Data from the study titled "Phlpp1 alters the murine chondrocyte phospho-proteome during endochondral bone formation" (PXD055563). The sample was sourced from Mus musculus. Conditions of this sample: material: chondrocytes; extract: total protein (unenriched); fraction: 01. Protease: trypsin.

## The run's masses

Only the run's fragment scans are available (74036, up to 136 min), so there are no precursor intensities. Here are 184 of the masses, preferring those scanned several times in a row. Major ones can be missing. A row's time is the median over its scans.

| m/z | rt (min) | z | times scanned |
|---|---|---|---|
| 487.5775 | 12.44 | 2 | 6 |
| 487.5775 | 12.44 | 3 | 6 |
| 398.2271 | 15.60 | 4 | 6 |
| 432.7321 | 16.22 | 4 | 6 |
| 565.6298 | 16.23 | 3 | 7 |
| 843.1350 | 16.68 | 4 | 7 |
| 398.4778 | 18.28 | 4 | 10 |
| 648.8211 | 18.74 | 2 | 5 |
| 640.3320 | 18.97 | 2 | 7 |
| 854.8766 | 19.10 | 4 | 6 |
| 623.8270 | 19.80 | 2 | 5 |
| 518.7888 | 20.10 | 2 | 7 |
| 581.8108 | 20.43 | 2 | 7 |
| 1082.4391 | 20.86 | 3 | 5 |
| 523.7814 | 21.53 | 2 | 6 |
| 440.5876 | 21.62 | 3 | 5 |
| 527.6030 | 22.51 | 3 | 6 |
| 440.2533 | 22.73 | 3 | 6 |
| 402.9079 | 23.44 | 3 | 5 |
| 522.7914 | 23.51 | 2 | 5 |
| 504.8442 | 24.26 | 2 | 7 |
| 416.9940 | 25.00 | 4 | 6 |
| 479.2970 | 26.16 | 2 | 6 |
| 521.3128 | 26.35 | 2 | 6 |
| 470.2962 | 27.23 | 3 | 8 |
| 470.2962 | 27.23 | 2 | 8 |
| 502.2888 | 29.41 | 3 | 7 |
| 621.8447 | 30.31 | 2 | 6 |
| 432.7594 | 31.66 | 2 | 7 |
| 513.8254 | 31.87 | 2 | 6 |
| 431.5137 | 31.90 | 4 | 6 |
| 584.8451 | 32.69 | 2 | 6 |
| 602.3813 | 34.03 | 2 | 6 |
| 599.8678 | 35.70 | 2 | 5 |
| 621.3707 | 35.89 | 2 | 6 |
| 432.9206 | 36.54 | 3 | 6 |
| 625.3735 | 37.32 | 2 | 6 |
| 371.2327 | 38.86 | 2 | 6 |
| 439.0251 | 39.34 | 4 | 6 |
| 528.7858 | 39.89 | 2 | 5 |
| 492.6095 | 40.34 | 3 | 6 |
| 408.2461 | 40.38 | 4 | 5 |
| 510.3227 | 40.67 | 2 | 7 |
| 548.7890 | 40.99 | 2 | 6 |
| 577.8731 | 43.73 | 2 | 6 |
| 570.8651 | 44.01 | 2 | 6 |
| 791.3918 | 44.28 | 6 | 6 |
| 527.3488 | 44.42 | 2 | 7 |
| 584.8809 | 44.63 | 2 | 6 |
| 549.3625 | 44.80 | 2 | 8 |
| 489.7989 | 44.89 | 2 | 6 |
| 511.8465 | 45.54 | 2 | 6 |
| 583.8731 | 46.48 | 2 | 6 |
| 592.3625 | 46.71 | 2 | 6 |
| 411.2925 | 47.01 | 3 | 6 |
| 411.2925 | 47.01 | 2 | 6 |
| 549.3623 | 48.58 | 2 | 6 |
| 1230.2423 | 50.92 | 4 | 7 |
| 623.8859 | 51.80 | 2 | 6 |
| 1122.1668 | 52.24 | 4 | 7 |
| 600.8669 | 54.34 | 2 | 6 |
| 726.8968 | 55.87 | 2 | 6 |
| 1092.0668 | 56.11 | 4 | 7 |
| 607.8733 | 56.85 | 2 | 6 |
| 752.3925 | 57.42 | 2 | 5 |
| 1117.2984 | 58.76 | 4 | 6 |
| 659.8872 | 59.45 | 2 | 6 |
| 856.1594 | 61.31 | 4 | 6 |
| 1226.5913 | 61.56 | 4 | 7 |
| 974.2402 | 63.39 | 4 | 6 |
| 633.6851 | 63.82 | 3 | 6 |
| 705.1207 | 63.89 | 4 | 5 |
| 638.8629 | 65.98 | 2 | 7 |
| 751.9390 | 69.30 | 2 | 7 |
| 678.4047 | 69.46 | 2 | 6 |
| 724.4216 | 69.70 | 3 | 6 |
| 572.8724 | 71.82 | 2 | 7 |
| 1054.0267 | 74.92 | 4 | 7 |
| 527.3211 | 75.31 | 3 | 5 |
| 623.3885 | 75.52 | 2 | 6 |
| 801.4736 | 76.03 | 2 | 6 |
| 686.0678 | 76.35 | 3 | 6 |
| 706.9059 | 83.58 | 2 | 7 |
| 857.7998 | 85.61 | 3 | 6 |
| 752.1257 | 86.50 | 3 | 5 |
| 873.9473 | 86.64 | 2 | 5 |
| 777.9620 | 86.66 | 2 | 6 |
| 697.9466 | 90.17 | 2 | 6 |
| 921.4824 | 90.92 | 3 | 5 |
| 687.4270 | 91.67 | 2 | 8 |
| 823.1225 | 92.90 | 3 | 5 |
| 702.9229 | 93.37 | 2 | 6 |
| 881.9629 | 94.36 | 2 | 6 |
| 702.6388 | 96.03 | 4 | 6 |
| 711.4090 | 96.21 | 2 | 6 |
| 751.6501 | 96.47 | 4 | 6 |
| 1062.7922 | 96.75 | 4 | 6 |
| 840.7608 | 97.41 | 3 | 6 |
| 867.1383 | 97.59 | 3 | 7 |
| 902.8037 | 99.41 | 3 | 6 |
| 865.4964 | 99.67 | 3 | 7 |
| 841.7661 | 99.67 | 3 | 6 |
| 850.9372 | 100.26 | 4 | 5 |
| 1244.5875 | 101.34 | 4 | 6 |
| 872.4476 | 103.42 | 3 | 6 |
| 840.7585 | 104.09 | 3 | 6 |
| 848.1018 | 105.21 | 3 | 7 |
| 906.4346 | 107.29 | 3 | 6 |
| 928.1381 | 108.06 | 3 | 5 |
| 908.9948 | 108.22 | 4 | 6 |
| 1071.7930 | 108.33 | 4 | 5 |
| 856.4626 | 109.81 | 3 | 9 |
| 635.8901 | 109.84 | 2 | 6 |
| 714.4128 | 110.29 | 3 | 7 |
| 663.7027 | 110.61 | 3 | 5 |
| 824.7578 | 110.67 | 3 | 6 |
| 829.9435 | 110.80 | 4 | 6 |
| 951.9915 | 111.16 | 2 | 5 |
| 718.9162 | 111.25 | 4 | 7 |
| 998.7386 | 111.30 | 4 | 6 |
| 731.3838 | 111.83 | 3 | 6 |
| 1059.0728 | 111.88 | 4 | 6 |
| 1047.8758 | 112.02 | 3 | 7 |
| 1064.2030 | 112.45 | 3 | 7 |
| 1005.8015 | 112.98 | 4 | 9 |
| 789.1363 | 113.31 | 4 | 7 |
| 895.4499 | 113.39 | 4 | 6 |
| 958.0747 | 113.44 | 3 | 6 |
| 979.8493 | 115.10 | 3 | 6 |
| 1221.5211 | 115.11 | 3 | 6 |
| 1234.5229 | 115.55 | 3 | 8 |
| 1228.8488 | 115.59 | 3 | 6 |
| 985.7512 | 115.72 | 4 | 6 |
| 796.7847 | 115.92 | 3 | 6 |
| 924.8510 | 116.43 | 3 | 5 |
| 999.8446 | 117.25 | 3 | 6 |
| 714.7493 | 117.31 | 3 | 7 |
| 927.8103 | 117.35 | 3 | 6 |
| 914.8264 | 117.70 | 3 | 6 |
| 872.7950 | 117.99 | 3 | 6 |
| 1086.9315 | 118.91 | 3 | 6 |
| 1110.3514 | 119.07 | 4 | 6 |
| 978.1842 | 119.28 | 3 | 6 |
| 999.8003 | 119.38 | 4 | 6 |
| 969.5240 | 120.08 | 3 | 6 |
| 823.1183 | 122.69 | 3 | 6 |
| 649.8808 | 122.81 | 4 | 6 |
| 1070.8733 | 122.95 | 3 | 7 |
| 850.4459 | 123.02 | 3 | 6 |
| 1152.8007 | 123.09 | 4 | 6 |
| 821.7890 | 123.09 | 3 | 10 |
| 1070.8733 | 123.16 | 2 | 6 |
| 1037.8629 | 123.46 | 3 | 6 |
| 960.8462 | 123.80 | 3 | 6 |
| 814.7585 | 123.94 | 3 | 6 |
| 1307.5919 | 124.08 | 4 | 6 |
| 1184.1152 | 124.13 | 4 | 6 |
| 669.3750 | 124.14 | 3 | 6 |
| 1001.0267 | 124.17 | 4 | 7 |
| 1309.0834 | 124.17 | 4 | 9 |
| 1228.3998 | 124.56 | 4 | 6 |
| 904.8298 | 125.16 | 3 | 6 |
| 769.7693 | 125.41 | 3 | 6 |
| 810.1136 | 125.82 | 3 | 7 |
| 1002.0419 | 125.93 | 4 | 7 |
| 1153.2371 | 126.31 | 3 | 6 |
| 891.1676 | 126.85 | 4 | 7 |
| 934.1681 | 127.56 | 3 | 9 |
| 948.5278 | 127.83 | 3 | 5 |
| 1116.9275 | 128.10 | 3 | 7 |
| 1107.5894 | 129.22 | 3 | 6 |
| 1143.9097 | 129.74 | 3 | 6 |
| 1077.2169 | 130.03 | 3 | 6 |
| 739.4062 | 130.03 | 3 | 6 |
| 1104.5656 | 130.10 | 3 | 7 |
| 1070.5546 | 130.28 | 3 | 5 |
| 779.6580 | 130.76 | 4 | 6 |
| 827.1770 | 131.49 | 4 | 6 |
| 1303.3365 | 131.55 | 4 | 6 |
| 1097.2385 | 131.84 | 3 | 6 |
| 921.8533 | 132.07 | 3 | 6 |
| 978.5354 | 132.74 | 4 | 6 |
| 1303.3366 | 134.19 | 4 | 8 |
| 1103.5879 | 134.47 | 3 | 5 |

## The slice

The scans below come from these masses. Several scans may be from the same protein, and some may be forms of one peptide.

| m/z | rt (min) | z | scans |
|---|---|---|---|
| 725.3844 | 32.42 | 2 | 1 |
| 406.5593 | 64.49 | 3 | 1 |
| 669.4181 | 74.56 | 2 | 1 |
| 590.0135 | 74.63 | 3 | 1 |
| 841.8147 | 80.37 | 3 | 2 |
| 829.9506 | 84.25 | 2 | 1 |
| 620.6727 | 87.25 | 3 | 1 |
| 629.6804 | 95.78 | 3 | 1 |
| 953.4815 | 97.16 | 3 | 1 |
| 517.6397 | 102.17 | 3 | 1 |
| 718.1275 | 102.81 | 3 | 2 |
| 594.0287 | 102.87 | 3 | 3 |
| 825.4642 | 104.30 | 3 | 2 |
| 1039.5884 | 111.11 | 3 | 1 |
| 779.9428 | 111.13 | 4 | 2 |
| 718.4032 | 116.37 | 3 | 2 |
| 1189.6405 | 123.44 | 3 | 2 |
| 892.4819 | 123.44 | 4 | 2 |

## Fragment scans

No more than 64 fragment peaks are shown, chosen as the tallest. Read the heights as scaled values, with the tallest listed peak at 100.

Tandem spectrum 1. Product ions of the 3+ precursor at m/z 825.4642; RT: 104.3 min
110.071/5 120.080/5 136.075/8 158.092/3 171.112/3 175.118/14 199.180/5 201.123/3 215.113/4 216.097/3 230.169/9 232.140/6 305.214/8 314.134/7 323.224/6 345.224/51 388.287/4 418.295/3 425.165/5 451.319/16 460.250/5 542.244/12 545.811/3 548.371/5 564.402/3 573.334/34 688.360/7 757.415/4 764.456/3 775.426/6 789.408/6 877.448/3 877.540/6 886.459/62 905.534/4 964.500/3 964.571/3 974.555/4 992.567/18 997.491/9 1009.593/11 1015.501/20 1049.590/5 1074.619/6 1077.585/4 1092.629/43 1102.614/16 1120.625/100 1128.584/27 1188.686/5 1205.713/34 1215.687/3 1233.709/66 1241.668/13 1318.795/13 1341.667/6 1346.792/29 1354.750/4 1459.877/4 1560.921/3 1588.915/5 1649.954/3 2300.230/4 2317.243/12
Peaks accounted for: 1120.625 b7 | 1233.709 b8 | 886.459 y8 | 345.224 y3 | 1092.629 a7 | 573.334 y5 | 1205.713 a8 | 1346.792 b9 | 1128.584 y10 | 1015.501 y9 | 992.567 b6 | 1102.614 b7-H2O | 175.118 y1 | 1241.668 y11 | 1318.795 a9 | 542.244 internal PTDLD | 997.491 y9-H2O | 305.214 cleaved tag | 314.134 internal PTD | 688.360 y6 | 789.408 y7 | 877.540 a5 | 775.426 b4-NH3 | 232.140 y2 | 1588.915 b11 | 460.250 y4 | 974.555 b6-H2O | 905.534 b5 | 215.113 y2-NH3 | 1459.877 b10 | 1354.750 y12 | 216.097 internal SQ | 158.092 y1-NH3 | 1215.687 b8-H2O | 1560.921 a11 | 964.571 a6 | 201.123 internal IS | 171.112 internal IG
Peptide matches:
* (+304.21)-RETTISQLLIEPTDLDIGR | near certain
Source protein: Kin of IRRE-like protein 1 (Kirrel1, Q80W68)

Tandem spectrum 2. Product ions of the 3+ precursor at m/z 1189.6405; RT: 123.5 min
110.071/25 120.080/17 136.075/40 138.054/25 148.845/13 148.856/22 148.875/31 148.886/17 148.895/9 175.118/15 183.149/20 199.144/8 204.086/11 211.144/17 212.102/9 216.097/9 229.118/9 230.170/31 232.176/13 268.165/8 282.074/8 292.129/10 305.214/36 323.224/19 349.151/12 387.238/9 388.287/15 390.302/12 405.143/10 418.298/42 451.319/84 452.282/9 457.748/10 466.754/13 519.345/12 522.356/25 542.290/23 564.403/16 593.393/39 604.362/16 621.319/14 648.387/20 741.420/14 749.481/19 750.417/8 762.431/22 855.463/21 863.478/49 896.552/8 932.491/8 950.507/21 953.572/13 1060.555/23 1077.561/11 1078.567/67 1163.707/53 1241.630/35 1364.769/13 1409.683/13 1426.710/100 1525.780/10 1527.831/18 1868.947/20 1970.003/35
Peaks accounted for: 1426.710 b10 | 451.319 y1 | 1078.567 b7 | 1163.707 y9 | 863.478 b5 | 418.298 b1 | 136.075 imm Y | 593.393 y3 | 305.214 cleaved tag | 1241.630 b8 | 522.356 y2 | 1060.555 b7-H2O | 762.431 b4 | 950.507 b6 | 183.149 internal IP-CO | 648.387 b3 | 749.481 y5 | 120.080 imm F | 211.144 internal IP | 953.572 y7 | 1409.683 b10-NH3 | 519.345 b2 | 349.151 internal YQG | 390.302 a1 | 405.143 internal SMAD | 1525.780 b11 | 292.129 internal QY | 229.118 internal DI | 216.097 internal NT | 896.552 y6 | 199.144 internal VV | 268.165 internal PLG | 932.491 b6-H2O
Peptide matches:
* (+304.21)-ITENTSQYQGVVVYSMADIPLGFGVAAK(+304.21) | near certain
Source protein: 60S ribosome subunit biogenesis protein NIP7 homolog (Nip7, Q9CXK8)

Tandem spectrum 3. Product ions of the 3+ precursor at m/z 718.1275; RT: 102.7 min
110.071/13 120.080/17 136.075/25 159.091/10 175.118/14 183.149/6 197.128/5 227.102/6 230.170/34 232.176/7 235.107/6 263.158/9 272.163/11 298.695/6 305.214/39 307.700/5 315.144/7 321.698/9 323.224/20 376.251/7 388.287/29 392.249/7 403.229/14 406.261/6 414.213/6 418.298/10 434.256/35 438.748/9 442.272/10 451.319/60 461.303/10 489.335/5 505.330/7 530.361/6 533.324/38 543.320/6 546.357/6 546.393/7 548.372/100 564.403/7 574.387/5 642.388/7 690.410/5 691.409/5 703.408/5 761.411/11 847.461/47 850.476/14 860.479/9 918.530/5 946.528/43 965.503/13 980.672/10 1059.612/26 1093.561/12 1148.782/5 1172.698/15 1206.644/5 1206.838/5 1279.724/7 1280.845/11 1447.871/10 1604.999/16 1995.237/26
Peaks accounted for: 548.372 y2 | 451.319 y1 | 847.461 b4 | 946.528 b5 | 305.214 cleaved tag | 533.324 b2 | 434.256 b1 | 1059.612 b6 | 1604.999 b8 | 1172.698 b7 | 159.091 imm W | 980.672 y3 | 315.144 internal WQ | 505.330 a2 | 546.393 internal LK(+304.21) | 406.261 a1 | 414.213 internal VWQ | 530.361 y2-H2O | 691.409 a3 | 918.530 a5 | 1206.838 y5
Peptide matches:
* (+304.21)-EVWQVILK(+304.21)PK(+304.21) | near certain
Source protein: Insulin receptor substrate 1 (Irs1, P35569)

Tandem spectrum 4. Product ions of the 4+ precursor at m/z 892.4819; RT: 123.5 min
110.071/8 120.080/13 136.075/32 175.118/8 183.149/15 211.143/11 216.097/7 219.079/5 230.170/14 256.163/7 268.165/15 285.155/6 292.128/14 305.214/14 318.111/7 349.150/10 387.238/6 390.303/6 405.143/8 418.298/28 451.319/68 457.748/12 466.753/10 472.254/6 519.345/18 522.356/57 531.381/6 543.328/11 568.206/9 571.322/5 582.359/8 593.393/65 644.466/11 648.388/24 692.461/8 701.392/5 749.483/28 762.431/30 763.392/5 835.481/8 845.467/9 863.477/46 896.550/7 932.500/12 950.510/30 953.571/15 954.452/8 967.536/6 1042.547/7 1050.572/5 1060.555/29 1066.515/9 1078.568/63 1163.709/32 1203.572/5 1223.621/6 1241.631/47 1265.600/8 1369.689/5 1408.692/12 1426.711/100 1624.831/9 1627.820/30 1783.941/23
Same neutral mass as scan 2, at another charge and at about the same time. Shared peaks include scan 2's b10, y1, y2, y3, y5, y6, y7 and y9.
Peaks accounted for: 1426.711 b10 | 451.319 y1 | 593.393 y3 | 1078.568 b7 | 522.356 y2 | 1241.631 b8 | 863.477 b5 | 136.075 imm Y | 1163.709 y9 | 762.431 b4 | 950.510 b6 | 1060.555 b7-H2O | 418.298 b1 | 749.483 y5 | 648.388 b3 | 519.345 b2 | 268.165 internal PLG | 183.149 internal IP-CO | 953.571 y7 | 305.214 cleaved tag | 292.128 internal QY | 120.080 imm F | 1408.692 b10-H2O | 932.500 b6-H2O | 211.143 internal IP | 349.150 internal YQG | 845.467 b5-H2O | 405.143 internal SMAD | 835.481 a5 | 692.461 y4 | 582.359 y9²⁺ | 896.550 y6 | 256.163 internal GVV | 216.097 internal NT | 318.111 internal MAD | 285.155 internal QGV | 390.303 a1 | 472.254 internal PLGFG | 1223.621 b8-H2O | 1050.572 a7 | 219.079 internal SM | 571.322 internal PLGFGV | 1369.689 b9
Peptide matches:
* (+304.21)-ITENTSQYQGVVVYSMADIPLGFGVAAK(+304.21) | near certain
Source protein: 60S ribosome subunit biogenesis protein NIP7 homolog (Nip7, Q9CXK8)

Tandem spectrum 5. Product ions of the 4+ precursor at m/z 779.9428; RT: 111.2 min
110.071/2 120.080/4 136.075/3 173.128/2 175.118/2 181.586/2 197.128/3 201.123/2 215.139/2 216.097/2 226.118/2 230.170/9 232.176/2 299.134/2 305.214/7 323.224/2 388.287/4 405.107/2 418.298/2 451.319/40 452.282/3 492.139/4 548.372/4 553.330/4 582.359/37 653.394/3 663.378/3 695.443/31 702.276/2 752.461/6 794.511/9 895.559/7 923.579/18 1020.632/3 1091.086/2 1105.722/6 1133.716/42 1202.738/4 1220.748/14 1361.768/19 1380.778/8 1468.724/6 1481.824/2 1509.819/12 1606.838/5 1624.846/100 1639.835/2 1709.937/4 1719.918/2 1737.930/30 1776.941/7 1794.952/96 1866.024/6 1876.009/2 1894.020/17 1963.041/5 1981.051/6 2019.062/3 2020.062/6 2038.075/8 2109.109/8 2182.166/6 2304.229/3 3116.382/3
Peaks accounted for: 1624.846 b9 | 1794.952 b11 | 1133.716 b5 | 451.319 y1 | 582.359 y2 | 695.443 y3 | 1737.930 b10 | 923.579 b3 | 1894.020 b12 | 1220.748 b6 | 1509.819 b8 | 794.511 y4 | 1380.778 b7 | 2109.109 b15 | 2038.075 b14 | 1776.941 b11-H2O | 895.559 y5 | 305.214 cleaved tag | 1105.722 a5 | 1981.051 b13 | 1866.024 a12 | 2020.062 b14-H2O | 1606.838 b9-H2O | 1963.041 b13-H2O | 492.139 internal SC(+57.02)ED | 1202.738 b6-H2O | 1709.937 a10 | 653.394 y10-NH3²⁺ | 197.128 internal LT-H2O | 1020.632 b4 | 405.107 internal C(+57.02)ED | 215.139 internal LT | 702.276 internal PISC(+57.02)ED | 173.128 internal IS-CO | 1481.824 a8 | 201.123 internal IS | 1876.009 b12-H2O | 1719.918 b10-H2O | 216.097 internal SGA
Peptide matches:
* (+304.21)-K(+304.21)GEPISC(+57.02)EDLGVSGALTVLMK(+304.21) | near certain
Source protein: C-1-tetrahydrofolate synthase, cytoplasmic (Mthfd1, Q922D8)

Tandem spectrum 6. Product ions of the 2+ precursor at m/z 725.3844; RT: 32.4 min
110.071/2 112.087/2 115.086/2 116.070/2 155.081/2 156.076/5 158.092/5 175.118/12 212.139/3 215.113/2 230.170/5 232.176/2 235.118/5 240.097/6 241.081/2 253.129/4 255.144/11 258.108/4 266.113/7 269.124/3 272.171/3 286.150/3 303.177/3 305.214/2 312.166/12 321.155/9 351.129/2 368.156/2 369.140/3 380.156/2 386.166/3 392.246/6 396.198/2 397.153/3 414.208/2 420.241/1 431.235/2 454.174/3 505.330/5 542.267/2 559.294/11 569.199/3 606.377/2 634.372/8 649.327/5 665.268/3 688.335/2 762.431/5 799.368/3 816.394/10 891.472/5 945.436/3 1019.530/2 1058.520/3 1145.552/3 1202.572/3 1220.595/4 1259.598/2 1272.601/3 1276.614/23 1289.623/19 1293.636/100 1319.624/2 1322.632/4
Peaks accounted for: 175.118 y1 | 559.294 y4 | 816.394 y6 | 634.372 b3 | 392.246 b1 | 762.431 b4 | 158.092 y1-NH3 | 891.472 b5 | 505.330 b2 | 286.150 y2-NH3 | 303.177 y2 | 1058.520 y8 | 945.436 y7 | 799.368 y6-NH3 | 386.166 internal QEQ | 368.156 internal QEQ-H2O | 431.235 y3 | 305.214 cleaved tag | 112.087 imm R-NH3 | 1019.530 b6 | 688.335 y5 | 606.377 a3 | 414.208 y3-NH3 | 542.267 y4-NH3
Peptide matches:
* (+304.21)-SLEQEQQQR | near certain
Source protein: Prostate tumor-overexpressed gene 1 protein homolog (Ptov1, Q91VU8)

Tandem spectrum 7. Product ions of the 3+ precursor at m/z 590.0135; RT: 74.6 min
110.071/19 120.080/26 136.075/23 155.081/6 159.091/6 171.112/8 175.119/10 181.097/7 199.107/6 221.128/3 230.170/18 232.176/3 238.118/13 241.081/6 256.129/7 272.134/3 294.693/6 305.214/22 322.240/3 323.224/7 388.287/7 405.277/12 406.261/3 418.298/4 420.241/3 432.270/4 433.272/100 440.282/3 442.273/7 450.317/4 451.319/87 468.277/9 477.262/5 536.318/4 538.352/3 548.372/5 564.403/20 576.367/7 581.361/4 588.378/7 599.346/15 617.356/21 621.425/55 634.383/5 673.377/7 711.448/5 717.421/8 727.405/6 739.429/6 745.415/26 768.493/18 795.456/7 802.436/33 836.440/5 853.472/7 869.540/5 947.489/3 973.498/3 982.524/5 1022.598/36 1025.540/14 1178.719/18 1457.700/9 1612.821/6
Peaks accounted for: 433.272 b1 | 451.319 y1 | 621.425 y3 | 802.436 b5 | 120.080 imm F | 745.415 b4 | 305.214 cleaved tag | 617.356 b3 | 564.403 y2 | 768.493 y4 | 599.346 b3-H2O | 238.118 internal GPT-H2O | 405.277 a1 | 171.112 internal GI | 717.421 a4 | 181.097 internal PT-H2O | 256.129 internal GPT | 727.405 b4-H2O | 155.081 internal GP | 199.107 internal PT | 982.524 b7-H2O | 869.540 y5
Peptide matches:
* (+304.21)-QPSQGPTFGIK(+304.21) | near certain
Source protein: C-1-tetrahydrofolate synthase, cytoplasmic (Mthfd1, Q922D8)

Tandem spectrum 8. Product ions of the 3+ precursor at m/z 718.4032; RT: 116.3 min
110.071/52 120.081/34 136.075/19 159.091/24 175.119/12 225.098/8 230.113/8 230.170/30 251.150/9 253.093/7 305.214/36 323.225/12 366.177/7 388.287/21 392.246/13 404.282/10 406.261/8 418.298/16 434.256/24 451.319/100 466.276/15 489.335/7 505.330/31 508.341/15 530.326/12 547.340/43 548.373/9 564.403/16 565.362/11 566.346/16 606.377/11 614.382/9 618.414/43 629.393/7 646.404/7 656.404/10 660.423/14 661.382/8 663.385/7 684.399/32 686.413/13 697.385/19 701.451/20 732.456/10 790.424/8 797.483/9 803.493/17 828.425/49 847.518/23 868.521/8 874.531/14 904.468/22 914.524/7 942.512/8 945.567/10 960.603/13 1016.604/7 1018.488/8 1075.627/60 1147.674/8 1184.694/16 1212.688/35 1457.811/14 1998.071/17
Peaks accounted for: 451.319 y1 | 1075.627 b7 | 110.071 imm H | 828.425 y4 | 618.414 b3 | 305.214 cleaved tag | 1212.688 b8 | 505.330 b2 | 847.518 b5 | 701.451 b4-H2O | 697.385 y3 | 1184.694 a8 | 566.346 y2 | 392.246 b1 | 960.603 b6 | 251.150 internal HI | 225.098 internal DH-CO | 230.113 internal TQ | 663.385 b9²⁺ | 366.177 internal IDH | 253.093 internal DH
Peptide matches:
* (+304.21)-SILTQIDHIMMDK(+304.21) | near certain
Source protein: Protein AATF (Aatf, Q9JKX4)

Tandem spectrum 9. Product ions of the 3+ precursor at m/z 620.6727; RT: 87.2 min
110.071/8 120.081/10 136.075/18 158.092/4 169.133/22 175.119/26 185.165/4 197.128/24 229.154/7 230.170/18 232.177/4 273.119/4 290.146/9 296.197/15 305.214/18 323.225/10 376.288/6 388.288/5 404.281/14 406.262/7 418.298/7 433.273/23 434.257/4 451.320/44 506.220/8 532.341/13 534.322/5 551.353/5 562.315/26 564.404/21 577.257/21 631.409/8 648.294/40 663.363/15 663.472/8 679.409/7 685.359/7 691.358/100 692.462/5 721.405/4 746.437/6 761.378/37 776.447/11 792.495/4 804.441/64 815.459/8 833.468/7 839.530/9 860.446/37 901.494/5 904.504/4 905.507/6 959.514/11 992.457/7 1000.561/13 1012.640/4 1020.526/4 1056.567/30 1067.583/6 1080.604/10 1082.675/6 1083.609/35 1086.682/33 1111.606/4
Peaks accounted for: 691.358 b3 | 804.441 b4 | 648.294 y6 | 761.378 y7 | 860.446 y8 | 1056.567 y10 | 175.119 y1 | 562.315 b2 | 197.128 internal PV | 433.273 b1 | 169.133 internal PV-CO | 577.257 y5 | 305.214 cleaved tag | 296.197 internal PVV | 663.363 a3 | 1000.561 b6 | 959.514 y9 | 776.447 a4 | 290.146 y2 | 506.220 y4 | 551.353 internal PVVIAA | 901.494 b5 | 534.322 a2 | 273.119 y2-NH3 | 158.092 y1-NH3
Peptide matches:
* (+304.21)-QEEIPVVIAASEDR | near certain
Source protein: Glycosyltransferase 8 domain-containing protein 1 (Glt8d1, Q6NSU3)

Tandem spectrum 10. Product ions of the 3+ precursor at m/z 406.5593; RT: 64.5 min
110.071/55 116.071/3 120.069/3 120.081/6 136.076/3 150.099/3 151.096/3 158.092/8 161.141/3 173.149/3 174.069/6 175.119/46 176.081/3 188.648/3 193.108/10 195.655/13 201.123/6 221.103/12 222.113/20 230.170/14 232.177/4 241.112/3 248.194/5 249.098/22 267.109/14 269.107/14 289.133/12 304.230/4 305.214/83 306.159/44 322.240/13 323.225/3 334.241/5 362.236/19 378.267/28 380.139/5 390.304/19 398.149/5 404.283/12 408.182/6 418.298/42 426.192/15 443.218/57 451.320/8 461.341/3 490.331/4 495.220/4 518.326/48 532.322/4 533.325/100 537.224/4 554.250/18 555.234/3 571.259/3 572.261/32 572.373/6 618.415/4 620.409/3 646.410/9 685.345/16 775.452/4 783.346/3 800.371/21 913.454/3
Peaks accounted for: 533.325 b2 | 305.214 cleaved tag | 443.218 y3 | 110.071 imm H | 175.119 y1 | 306.159 y2 | 418.298 b1 | 572.261 y4 | 249.098 internal EH-H2O | 800.371 y6 | 222.113 y3²⁺ | 390.304 a1 | 554.250 y4-H2O | 685.345 y5 | 426.192 y3-NH3 | 269.107 internal HM | 267.109 internal EH | 289.133 y2-NH3 | 646.410 b3 | 158.092 y1-NH3 | 398.149 internal EHM | 380.139 internal EHM-H2O | 495.220 internal DLEH | 618.415 a3 | 775.452 b4 | 783.346 y6-NH3 | 555.234 y4-NH3 | 241.112 internal HM-CO
Peptide matches:
* (+304.21)-IDLEHMR | near certain
Source protein: Ras-related protein Rab-28 (Rab28, Q99KL7)

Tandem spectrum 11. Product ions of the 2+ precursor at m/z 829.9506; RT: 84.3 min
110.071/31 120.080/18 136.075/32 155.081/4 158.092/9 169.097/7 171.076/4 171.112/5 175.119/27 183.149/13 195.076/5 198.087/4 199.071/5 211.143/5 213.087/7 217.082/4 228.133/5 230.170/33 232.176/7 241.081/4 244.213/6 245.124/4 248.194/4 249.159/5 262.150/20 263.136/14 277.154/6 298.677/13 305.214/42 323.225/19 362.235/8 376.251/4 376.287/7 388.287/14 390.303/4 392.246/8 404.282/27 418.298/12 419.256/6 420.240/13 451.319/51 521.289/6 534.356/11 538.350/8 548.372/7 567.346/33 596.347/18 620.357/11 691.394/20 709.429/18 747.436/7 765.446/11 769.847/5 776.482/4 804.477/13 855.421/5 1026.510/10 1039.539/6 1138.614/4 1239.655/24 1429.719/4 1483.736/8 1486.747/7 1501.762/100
Peaks accounted for: 305.214 cleaved tag | 136.075 imm Y | 175.119 y1 | 1239.655 y11 | 262.150 y2 | 691.394 b4 | 804.477 b5 | 420.240 b1 | 620.357 b3 | 158.092 y1-NH3 | 392.246 a1 | 521.289 b2 | 1039.539 y9 | 855.421 y7 | 776.482 a5 | 1138.614 y10 | 245.124 y2-NH3
Peptide matches:
* (+304.21)-DTVAIYLTSESR | near certain
Source protein: Exocyst complex component 2 (Exoc2, Q9D4H1)

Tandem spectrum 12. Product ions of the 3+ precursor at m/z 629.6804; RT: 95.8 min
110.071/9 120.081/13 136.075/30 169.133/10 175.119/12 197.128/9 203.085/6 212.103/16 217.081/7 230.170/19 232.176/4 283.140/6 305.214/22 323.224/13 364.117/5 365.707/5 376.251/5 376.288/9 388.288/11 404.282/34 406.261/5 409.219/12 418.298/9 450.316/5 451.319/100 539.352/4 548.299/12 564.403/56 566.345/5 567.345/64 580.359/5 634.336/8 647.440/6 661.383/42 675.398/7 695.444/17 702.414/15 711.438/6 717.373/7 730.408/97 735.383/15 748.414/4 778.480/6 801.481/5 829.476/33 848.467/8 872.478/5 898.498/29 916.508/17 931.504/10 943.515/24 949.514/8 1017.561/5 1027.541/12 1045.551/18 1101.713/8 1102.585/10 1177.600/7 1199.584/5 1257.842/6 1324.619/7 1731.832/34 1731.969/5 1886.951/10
Peaks accounted for: 451.319 y1 | 730.408 b3 | 567.345 b2 | 564.403 y2 | 404.282 b1 | 829.476 b4 | 136.075 imm Y | 898.498 b5-H2O | 305.214 cleaved tag | 1045.551 b6 | 916.508 b5 | 695.444 y3 | 702.414 a3 | 1027.541 b6-H2O | 376.288 a1 | 217.081 internal SE | 778.480 y4-CH4SO | 364.117 internal SEM(+15.99) | 801.481 a4 | 1017.561 a6 | 539.352 a2
Peptide matches:
* (+304.21)-VYYVSEM(+15.99)MLK(+304.21) | likely
* (+304.21)-VYYVSEMM(+15.99)LK(+304.21) | long shot
Source protein: 60S ribosome subunit biogenesis protein NIP7 homolog (Nip7, Q9CXK8)

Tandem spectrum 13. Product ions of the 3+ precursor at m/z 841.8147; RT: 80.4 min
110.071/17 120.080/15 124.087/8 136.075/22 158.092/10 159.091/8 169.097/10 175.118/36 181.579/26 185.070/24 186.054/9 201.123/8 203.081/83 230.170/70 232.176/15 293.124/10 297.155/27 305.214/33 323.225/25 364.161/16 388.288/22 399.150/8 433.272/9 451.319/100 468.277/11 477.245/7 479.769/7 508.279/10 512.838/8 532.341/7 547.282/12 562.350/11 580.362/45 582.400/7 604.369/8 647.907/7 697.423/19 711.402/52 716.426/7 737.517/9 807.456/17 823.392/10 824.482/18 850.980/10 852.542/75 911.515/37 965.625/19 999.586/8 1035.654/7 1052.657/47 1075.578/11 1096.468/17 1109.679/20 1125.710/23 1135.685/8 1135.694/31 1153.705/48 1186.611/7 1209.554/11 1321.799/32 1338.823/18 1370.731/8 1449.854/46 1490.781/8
Peaks accounted for: 451.319 y1 | 852.542 b2 | 711.402 y3 | 1153.705 b5 | 1052.657 b4 | 1449.854 b8 | 580.362 y2 | 911.515 y5 | 305.214 cleaved tag | 1321.799 b7 | 1135.694 b5-H2O | 297.155 internal PAQ | 1125.710 a5 | 136.075 imm Y | 965.625 b3 | 824.482 y4 | 807.456 y4-NH3 | 562.350 y2-H2O | 169.097 internal PA | 737.517 b1 | 201.123 internal LS | 1370.731 y9 | 716.426 b8-H2O²⁺
Peptide matches:
* (+304.21)-K(+304.21)DLSTPAQYSLMEK(+304.21) | near certain
Source protein: Ras-related protein Rab-34 (Rab34, Q64008)

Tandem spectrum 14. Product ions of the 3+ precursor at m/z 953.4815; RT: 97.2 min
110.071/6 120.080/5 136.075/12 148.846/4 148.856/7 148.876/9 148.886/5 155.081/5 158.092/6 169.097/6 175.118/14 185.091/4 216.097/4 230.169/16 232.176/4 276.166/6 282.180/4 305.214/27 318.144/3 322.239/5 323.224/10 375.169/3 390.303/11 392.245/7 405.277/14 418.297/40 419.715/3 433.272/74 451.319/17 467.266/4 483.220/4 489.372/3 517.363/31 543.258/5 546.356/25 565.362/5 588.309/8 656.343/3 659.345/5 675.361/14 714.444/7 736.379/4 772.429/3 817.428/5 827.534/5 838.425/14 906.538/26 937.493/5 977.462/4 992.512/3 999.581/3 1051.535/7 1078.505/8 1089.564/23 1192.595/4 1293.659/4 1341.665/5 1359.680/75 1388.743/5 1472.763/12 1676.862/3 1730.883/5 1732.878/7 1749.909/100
Peaks accounted for: 305.214 cleaved tag | 1089.564 y11 | 675.361 b4 | 175.118 y1 | 838.425 b5 | 136.075 imm Y | 588.309 y6 | 392.245 b1 | 1051.535 b7 | 158.092 y1-NH3 | 937.493 b6 | 120.080 imm F | 659.345 y7 | 1293.659 b9 | 992.512 y10 | 772.429 y8
Peptide matches:
* (+304.21)-SPGEYVNIEFGSGQPGYLAGPATSR | near certain
Source protein: Insulin receptor substrate 1 (Irs1, P35569)

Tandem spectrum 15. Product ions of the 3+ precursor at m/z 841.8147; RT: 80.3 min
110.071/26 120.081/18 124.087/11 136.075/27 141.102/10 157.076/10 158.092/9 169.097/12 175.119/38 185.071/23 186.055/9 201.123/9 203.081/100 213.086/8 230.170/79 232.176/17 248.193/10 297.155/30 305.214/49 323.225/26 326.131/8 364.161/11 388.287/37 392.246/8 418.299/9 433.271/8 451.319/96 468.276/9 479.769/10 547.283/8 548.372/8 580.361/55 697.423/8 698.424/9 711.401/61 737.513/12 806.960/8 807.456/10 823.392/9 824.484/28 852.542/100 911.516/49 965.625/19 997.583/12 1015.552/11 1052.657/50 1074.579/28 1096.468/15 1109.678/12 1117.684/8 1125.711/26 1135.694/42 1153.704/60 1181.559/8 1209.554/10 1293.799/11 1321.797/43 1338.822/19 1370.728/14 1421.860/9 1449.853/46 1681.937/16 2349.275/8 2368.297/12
The same precursor as scan 13 and at about the same time. Recurring here: scan 13's b7, b8, y1, y2, y3, y4, y5 and y9.
Peaks accounted for: 852.542 b2 | 451.319 y1 | 711.401 y3 | 1153.704 b5 | 580.361 y2 | 1052.657 b4 | 911.516 y5 | 305.214 cleaved tag | 1449.853 b8 | 1321.797 b7 | 1135.694 b5-H2O | 297.155 internal PAQ | 824.484 y4 | 1074.579 y6 | 136.075 imm Y | 1125.711 a5 | 965.625 b3 | 1681.937 b10-H2O | 1370.728 y9 | 737.513 b1 | 169.097 internal PA | 1293.799 a7 | 141.102 internal PA-CO | 807.456 y4-NH3 | 1421.860 a8 | 201.123 internal LS | 806.960 b9²⁺
Peptide matches:
* (+304.21)-K(+304.21)DLSTPAQYSLMEK(+304.21) | near certain
Source protein: Ras-related protein Rab-34 (Rab34, Q64008)

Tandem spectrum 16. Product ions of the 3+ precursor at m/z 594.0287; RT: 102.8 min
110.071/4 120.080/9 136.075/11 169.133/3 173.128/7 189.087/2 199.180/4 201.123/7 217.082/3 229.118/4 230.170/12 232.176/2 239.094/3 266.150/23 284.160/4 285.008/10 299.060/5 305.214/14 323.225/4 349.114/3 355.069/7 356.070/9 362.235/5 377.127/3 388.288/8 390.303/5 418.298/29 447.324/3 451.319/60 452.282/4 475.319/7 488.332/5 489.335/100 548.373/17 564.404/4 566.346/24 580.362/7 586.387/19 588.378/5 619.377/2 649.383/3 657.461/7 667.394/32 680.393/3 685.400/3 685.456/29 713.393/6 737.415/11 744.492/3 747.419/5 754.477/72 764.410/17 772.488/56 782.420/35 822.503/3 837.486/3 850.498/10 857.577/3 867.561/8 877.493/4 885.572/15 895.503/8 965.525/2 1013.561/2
Peaks accounted for: 489.335 b2 | 754.477 b5-H2O | 451.319 y1 | 772.488 b5 | 782.420 y4 | 667.394 y3 | 418.298 b1 | 685.456 b4 | 566.346 y2 | 266.150 internal PVS-H2O | 586.387 b3 | 764.410 y4-H2O | 885.572 b6 | 305.214 cleaved tag | 895.503 y5 | 867.561 b6-H2O | 657.461 a4 | 201.123 internal SL | 173.128 internal SL-CO | 390.303 a1 | 877.493 y5-H2O | 284.160 internal PVS | 229.118 internal LD | 217.082 internal DT | 857.577 a6 | 744.492 a5 | 649.383 y3-H2O | 189.087 internal DT-CO
Peptide matches:
* (+304.21)-LAPVSLLDTDK(+304.21) | near certain
Source protein: Protein AATF (Aatf, Q9JKX4)

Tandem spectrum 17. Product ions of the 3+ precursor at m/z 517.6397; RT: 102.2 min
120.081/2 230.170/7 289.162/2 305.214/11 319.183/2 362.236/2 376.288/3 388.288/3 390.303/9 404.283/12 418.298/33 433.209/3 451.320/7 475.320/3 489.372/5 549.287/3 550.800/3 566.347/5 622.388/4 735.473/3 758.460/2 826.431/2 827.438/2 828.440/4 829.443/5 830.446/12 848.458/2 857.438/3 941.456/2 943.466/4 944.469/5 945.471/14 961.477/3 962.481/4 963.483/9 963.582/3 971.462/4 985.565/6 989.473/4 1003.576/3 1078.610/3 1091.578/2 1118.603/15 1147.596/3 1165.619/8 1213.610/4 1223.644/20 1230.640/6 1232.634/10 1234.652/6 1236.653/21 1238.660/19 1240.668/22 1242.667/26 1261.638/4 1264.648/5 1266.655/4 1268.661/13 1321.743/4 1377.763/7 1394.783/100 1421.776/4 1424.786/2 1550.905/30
Peaks accounted for: 1550.905 p | 305.214 cleaved tag | 451.320 y1 | 985.565 b6 | 566.347 y2 | 622.388 b3 | 475.320 b2 | 735.473 b4 | 362.236 b1 | 120.081 imm F
Peptide matches:
* (+304.21)-GLFIIDDK(+304.21) and a sodium ion in place of a proton (+21.982 Da), position not fixed by the fragments | toss-up
Source protein: Peroxiredoxin-1 (Prdx1, P35700) (or a close relative), if the peptide is right

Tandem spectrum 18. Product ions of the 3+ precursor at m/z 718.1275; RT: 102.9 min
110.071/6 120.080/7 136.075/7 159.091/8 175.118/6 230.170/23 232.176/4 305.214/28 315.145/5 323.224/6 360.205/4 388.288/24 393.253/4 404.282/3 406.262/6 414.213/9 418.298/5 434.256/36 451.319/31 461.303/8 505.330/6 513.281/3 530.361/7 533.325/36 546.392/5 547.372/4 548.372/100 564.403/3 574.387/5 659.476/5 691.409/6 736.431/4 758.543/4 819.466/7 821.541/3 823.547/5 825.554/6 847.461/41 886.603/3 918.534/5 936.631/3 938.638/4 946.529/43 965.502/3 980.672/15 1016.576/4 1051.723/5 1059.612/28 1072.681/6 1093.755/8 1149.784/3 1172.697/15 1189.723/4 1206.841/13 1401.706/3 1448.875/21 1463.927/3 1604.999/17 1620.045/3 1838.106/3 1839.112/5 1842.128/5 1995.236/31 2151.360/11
The same precursor as scan 3 and at about the same time. The peaks in common include that scan's b5, b6, b7, b8, y1, y2, y3 and y5.
Peaks accounted for: 548.372 y2 | 946.529 b5 | 847.461 b4 | 434.256 b1 | 533.325 b2 | 451.319 y1 | 1059.612 b6 | 305.214 cleaved tag | 1604.999 b8 | 980.672 y3 | 1172.697 b7 | 1206.841 y5 | 414.213 internal VWQ | 159.091 imm W | 1093.755 y4 | 530.361 y2-H2O | 819.466 a4 | 505.330 a2 | 691.409 a3 | 406.262 a1 | 546.392 internal LK(+304.21) | 315.145 internal WQ | 659.476 internal ILK(+304.21) | 918.534 a5 | 758.543 internal VILK(+304.21) | 1620.045 y8 | 513.281 internal VWQV
Peptide matches:
* (+304.21)-EVWQVILK(+304.21)PK(+304.21) | near certain
Source protein: Insulin receptor substrate 1 (Irs1, P35569)

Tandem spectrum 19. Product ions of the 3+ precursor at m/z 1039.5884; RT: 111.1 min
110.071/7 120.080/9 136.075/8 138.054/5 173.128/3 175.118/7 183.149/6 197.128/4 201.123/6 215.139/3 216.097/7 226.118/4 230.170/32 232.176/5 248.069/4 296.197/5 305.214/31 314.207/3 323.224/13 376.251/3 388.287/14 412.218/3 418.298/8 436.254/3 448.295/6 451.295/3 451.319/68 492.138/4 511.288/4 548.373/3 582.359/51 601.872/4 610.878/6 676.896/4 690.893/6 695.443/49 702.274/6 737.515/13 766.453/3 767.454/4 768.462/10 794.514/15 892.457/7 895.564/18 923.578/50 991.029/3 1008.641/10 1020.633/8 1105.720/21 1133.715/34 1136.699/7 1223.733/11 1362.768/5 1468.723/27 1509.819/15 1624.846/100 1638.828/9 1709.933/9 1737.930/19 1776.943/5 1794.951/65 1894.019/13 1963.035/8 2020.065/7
The same neutral mass as scan 5, in a different charge state and at about the same time. Shared peaks include scan 5's b10, b11, b12, y1, y2, y3, y4 and y5.
Peaks accounted for: 1624.846 b9 | 451.319 y1 | 1794.951 b11 | 582.359 y2 | 923.578 b3 | 695.443 y3 | 1133.715 b5 | 305.214 cleaved tag | 1105.720 a5 | 1737.930 b10 | 895.564 y5 | 1509.819 b8 | 794.514 y4 | 737.515 b1 | 1894.019 b12 | 1223.733 y9 | 1008.641 y6 | 1709.933 a10 | 1020.633 b4 | 1963.035 b13-H2O | 1136.699 y8 | 216.097 internal SGA | 2020.065 b14-H2O | 702.274 internal PISC(+57.02)ED | 690.893 b7²⁺ | 610.878 b6²⁺ | 201.123 internal IS | 1362.768 b7-H2O | 1776.943 b11-H2O | 296.197 internal LTV-H2O | 492.138 internal SC(+57.02)ED | 248.069 internal SC(+57.02) | 197.128 internal LT-H2O | 601.872 b6-H2O²⁺ | 215.139 internal LT | 991.029 b13²⁺ | 173.128 internal IS-CO | 314.207 internal LTV
Peptide matches:
* (+304.21)-K(+304.21)GEPISC(+57.02)EDLGVSGALTVLMK(+304.21) | near certain
Source protein: C-1-tetrahydrofolate synthase, cytoplasmic (Mthfd1, Q922D8)

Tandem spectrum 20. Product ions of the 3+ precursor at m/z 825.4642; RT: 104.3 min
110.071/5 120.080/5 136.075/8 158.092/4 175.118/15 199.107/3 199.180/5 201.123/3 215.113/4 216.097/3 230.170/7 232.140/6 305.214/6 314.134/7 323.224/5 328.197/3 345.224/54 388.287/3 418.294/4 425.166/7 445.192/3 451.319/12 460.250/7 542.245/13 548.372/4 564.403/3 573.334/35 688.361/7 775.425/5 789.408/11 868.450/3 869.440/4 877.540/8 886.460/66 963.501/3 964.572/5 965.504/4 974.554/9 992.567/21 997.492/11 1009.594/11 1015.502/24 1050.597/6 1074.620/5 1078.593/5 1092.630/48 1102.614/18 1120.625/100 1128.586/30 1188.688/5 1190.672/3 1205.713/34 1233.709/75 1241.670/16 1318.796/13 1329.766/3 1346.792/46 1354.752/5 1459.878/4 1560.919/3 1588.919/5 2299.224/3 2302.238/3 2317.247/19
The same precursor as scan 1 and at about the same time. Recurring here: that scan's y5, y6, y7, y8, y9, y10, y11 and y12.
Peaks accounted for: 1120.625 b7 | 1233.709 b8 | 886.460 y8 | 345.224 y3 | 1092.630 a7 | 1346.792 b9 | 573.334 y5 | 1205.713 a8 | 1128.586 y10 | 1015.502 y9 | 992.567 b6 | 1102.614 b7-H2O | 1241.670 y11 | 175.118 y1 | 1318.796 a9 | 542.245 internal PTDLD | 997.492 y9-H2O | 789.408 y7 | 974.554 b6-H2O | 314.134 internal PTD | 688.361 y6 | 460.250 y4 | 232.140 y2 | 305.214 cleaved tag | 1588.919 b11 | 964.572 a6 | 1354.752 y12 | 775.425 b4-NH3 | 215.113 y2-NH3 | 1459.878 b10 | 158.092 y1-NH3 | 869.440 y8-NH3 | 328.197 y3-NH3 | 199.107 internal PT | 216.097 internal SQ | 1560.919 a11 | 1329.766 b9-NH3 | 868.450 y8-H2O | 445.192 internal TDLD | 201.123 internal IS
Peptide matches:
* (+304.21)-RETTISQLLIEPTDLDIGR | near certain
Source protein: Kin of IRRE-like protein 1 (Kirrel1, Q80W68)

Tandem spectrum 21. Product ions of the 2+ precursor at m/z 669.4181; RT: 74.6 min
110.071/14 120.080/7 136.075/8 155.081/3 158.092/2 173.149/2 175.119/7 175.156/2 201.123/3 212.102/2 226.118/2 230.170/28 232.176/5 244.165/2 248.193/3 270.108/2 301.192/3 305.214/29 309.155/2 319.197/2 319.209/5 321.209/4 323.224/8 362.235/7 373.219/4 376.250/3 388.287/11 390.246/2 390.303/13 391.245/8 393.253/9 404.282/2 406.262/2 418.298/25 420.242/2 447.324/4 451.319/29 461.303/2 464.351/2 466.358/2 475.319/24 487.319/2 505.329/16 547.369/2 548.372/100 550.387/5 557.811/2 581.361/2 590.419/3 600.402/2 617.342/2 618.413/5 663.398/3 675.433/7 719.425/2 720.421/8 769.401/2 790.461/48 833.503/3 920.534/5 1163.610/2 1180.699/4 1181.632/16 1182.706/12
Peaks accounted for: 548.372 y2 | 790.461 b5 | 451.319 y1 | 305.214 cleaved tag | 418.298 b1 | 505.329 b2 | 390.303 a1 | 720.421 y4 | 675.433 b4 | 920.534 y6 | 618.413 b3 | 590.419 a3 | 201.123 internal SL | 833.503 y5 | 663.398 y3 | 487.319 b2-H2O | 600.402 b3-H2O | 270.108 internal GDP
Peptide matches:
* (+304.21)-LSLGDPK(+304.21) | near certain
Source protein: Insulin receptor substrate 1 (Irs1, P35569)

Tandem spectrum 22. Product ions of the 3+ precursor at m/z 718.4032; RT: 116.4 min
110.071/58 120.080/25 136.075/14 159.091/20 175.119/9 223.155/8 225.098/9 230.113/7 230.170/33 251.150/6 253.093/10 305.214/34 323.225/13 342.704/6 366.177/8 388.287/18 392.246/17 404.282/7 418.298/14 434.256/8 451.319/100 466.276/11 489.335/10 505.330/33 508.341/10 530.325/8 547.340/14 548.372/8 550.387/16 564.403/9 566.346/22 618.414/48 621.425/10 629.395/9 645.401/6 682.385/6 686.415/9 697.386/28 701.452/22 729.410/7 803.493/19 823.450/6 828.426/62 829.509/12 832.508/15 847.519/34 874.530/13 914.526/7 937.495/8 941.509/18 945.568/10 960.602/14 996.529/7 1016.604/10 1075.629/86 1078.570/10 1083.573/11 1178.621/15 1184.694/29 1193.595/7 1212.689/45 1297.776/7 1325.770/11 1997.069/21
The same precursor as scan 8 and at about the same time. The peaks in common include scan 8's b5, b6, b7, b8, y1, y2, y3 and y4.
Peaks accounted for: 451.319 y1 | 1075.629 b7 | 828.426 y4 | 110.071 imm H | 618.414 b3 | 1212.689 b8 | 305.214 cleaved tag | 847.519 b5 | 505.330 b2 | 1184.694 a8 | 697.386 y3 | 701.452 b4-H2O | 566.346 y2 | 941.509 y5 | 392.246 b1 | 960.602 b6 | 829.509 b5-H2O | 1325.770 b9 | 253.093 internal DH | 1078.570 y6 | 225.098 internal DH-CO | 223.155 internal HI-CO | 366.177 internal IDH | 1297.776 a9 | 1193.595 y7 | 230.113 internal TQ | 251.150 internal HI
Peptide matches:
* (+304.21)-SILTQIDHIMMDK(+304.21) | near certain
Source protein: Protein AATF (Aatf, Q9JKX4)

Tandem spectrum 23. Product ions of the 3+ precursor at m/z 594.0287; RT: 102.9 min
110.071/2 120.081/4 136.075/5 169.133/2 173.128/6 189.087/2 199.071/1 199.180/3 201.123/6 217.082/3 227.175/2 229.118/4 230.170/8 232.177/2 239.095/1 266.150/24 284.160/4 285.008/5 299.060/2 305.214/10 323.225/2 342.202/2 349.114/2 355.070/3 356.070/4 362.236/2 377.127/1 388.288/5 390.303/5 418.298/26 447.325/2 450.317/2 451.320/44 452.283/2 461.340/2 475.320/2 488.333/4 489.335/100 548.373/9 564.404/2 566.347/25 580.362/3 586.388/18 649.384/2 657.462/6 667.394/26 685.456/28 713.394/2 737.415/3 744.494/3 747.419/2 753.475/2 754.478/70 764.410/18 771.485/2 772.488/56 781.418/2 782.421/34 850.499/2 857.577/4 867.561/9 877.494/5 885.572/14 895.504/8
Same precursor as scan 16 and at about the same time. The peaks in common include scan 16's b4, b5, b6, y1, y2, y3, y4 and y5.
Peaks accounted for: 489.335 b2 | 754.478 b5-H2O | 772.488 b5 | 451.320 y1 | 782.421 y4 | 685.456 b4 | 418.298 b1 | 667.394 y3 | 566.347 y2 | 266.150 internal PVS-H2O | 586.388 b3 | 764.410 y4-H2O | 885.572 b6 | 305.214 cleaved tag | 867.561 b6-H2O | 895.504 y5 | 173.128 internal SL-CO | 657.462 a4 | 201.123 internal SL | 877.494 y5-H2O | 390.303 a1 | 857.577 a6 | 284.160 internal PVS | 229.118 internal LD | 199.180 internal LL-CO | 744.494 a5 | 217.082 internal DT | 461.340 a2 | 649.384 y3-H2O | 342.202 internal LLD | 227.175 internal LL | 189.087 internal DT-CO | 199.071 internal DT-H2O
Peptide matches:
* (+304.21)-LAPVSLLDTDK(+304.21) | near certain
Source protein: Protein AATF (Aatf, Q9JKX4)

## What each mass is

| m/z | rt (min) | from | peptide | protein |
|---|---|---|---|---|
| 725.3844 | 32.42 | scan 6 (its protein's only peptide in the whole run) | (+304.21)-SLEQEQQQR | Ptov1 (rests on one peptide) |
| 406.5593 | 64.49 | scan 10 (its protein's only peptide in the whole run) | (+304.21)-IDLEHMR | Rab28 (rests on one peptide) |
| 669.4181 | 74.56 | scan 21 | (+304.21)-LSLGDPK(+304.21) | Irs1 |
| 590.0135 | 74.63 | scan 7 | (+304.21)-QPSQGPTFGIK(+304.21) | Mthfd1 |
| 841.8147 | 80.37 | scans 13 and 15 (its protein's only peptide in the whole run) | (+304.21)-K(+304.21)DLSTPAQYSLMEK(+304.21) | Rab34 (rests on one peptide) |
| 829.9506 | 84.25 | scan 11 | (+304.21)-DTVAIYLTSESR | Exoc2 |
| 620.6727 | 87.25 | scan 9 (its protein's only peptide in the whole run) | (+304.21)-QEEIPVVIAASEDR | Glt8d1 (rests on one peptide) |
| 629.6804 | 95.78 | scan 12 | (+304.21)-VYYVSEM(+15.99)MLK(+304.21) (site uncertain) | Nip7 |
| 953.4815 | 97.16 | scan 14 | (+304.21)-SPGEYVNIEFGSGQPGYLAGPATSR | Irs1 |
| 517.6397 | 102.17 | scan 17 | (+304.21)-GLFIIDDK(+304.21) + a sodium ion in place of a proton (+21.982 Da) (site open) (only a guess) | Prdx1 (or a close relative), if the peptide is right |
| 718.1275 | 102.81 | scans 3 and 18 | (+304.21)-EVWQVILK(+304.21)PK(+304.21) | Irs1 |
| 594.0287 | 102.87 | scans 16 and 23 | (+304.21)-LAPVSLLDTDK(+304.21) | Aatf |
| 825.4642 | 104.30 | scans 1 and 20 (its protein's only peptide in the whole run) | (+304.21)-RETTISQLLIEPTDLDIGR | Kirrel1 (rests on one peptide) |
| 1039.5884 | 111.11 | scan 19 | (+304.21)-K(+304.21)GEPISC(+57.02)EDLGVSGALTVLMK(+304.21) | Mthfd1 |
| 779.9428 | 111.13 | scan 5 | (+304.21)-K(+304.21)GEPISC(+57.02)EDLGVSGALTVLMK(+304.21) | Mthfd1 |
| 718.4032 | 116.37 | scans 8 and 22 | (+304.21)-SILTQIDHIMMDK(+304.21) | Aatf |
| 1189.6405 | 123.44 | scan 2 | (+304.21)-ITENTSQYQGVVVYSMADIPLGFGVAAK(+304.21) | Nip7 |
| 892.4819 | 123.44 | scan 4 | (+304.21)-ITENTSQYQGVVVYSMADIPLGFGVAAK(+304.21) | Nip7 |

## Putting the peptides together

- Scans 2, 4 and 12: 2 peptides of 60S ribosome subunit biogenesis protein NIP7 homolog (Nip7, Q9CXK8). These scans cover residues 44-53 and 121-148 of its 180 residues.
- Scans 3, 14, 18 and 21: 3 peptides of Insulin receptor substrate 1 (Irs1, P35569). These scans cover residues 157-166, 856-862 and 887-911 of its 1233 residues.
- Scans 5, 7 and 19: 2 peptides of C-1-tetrahydrofolate synthase, cytoplasmic (Mthfd1, Q922D8). These scans cover residues 411-421 and 596-616 of its 935 residues.
- Scans 8, 16, 22 and 23: 2 peptides of Protein AATF (Aatf, Q9JKX4). These scans cover residues 58-68 and 357-369 of its 526 residues.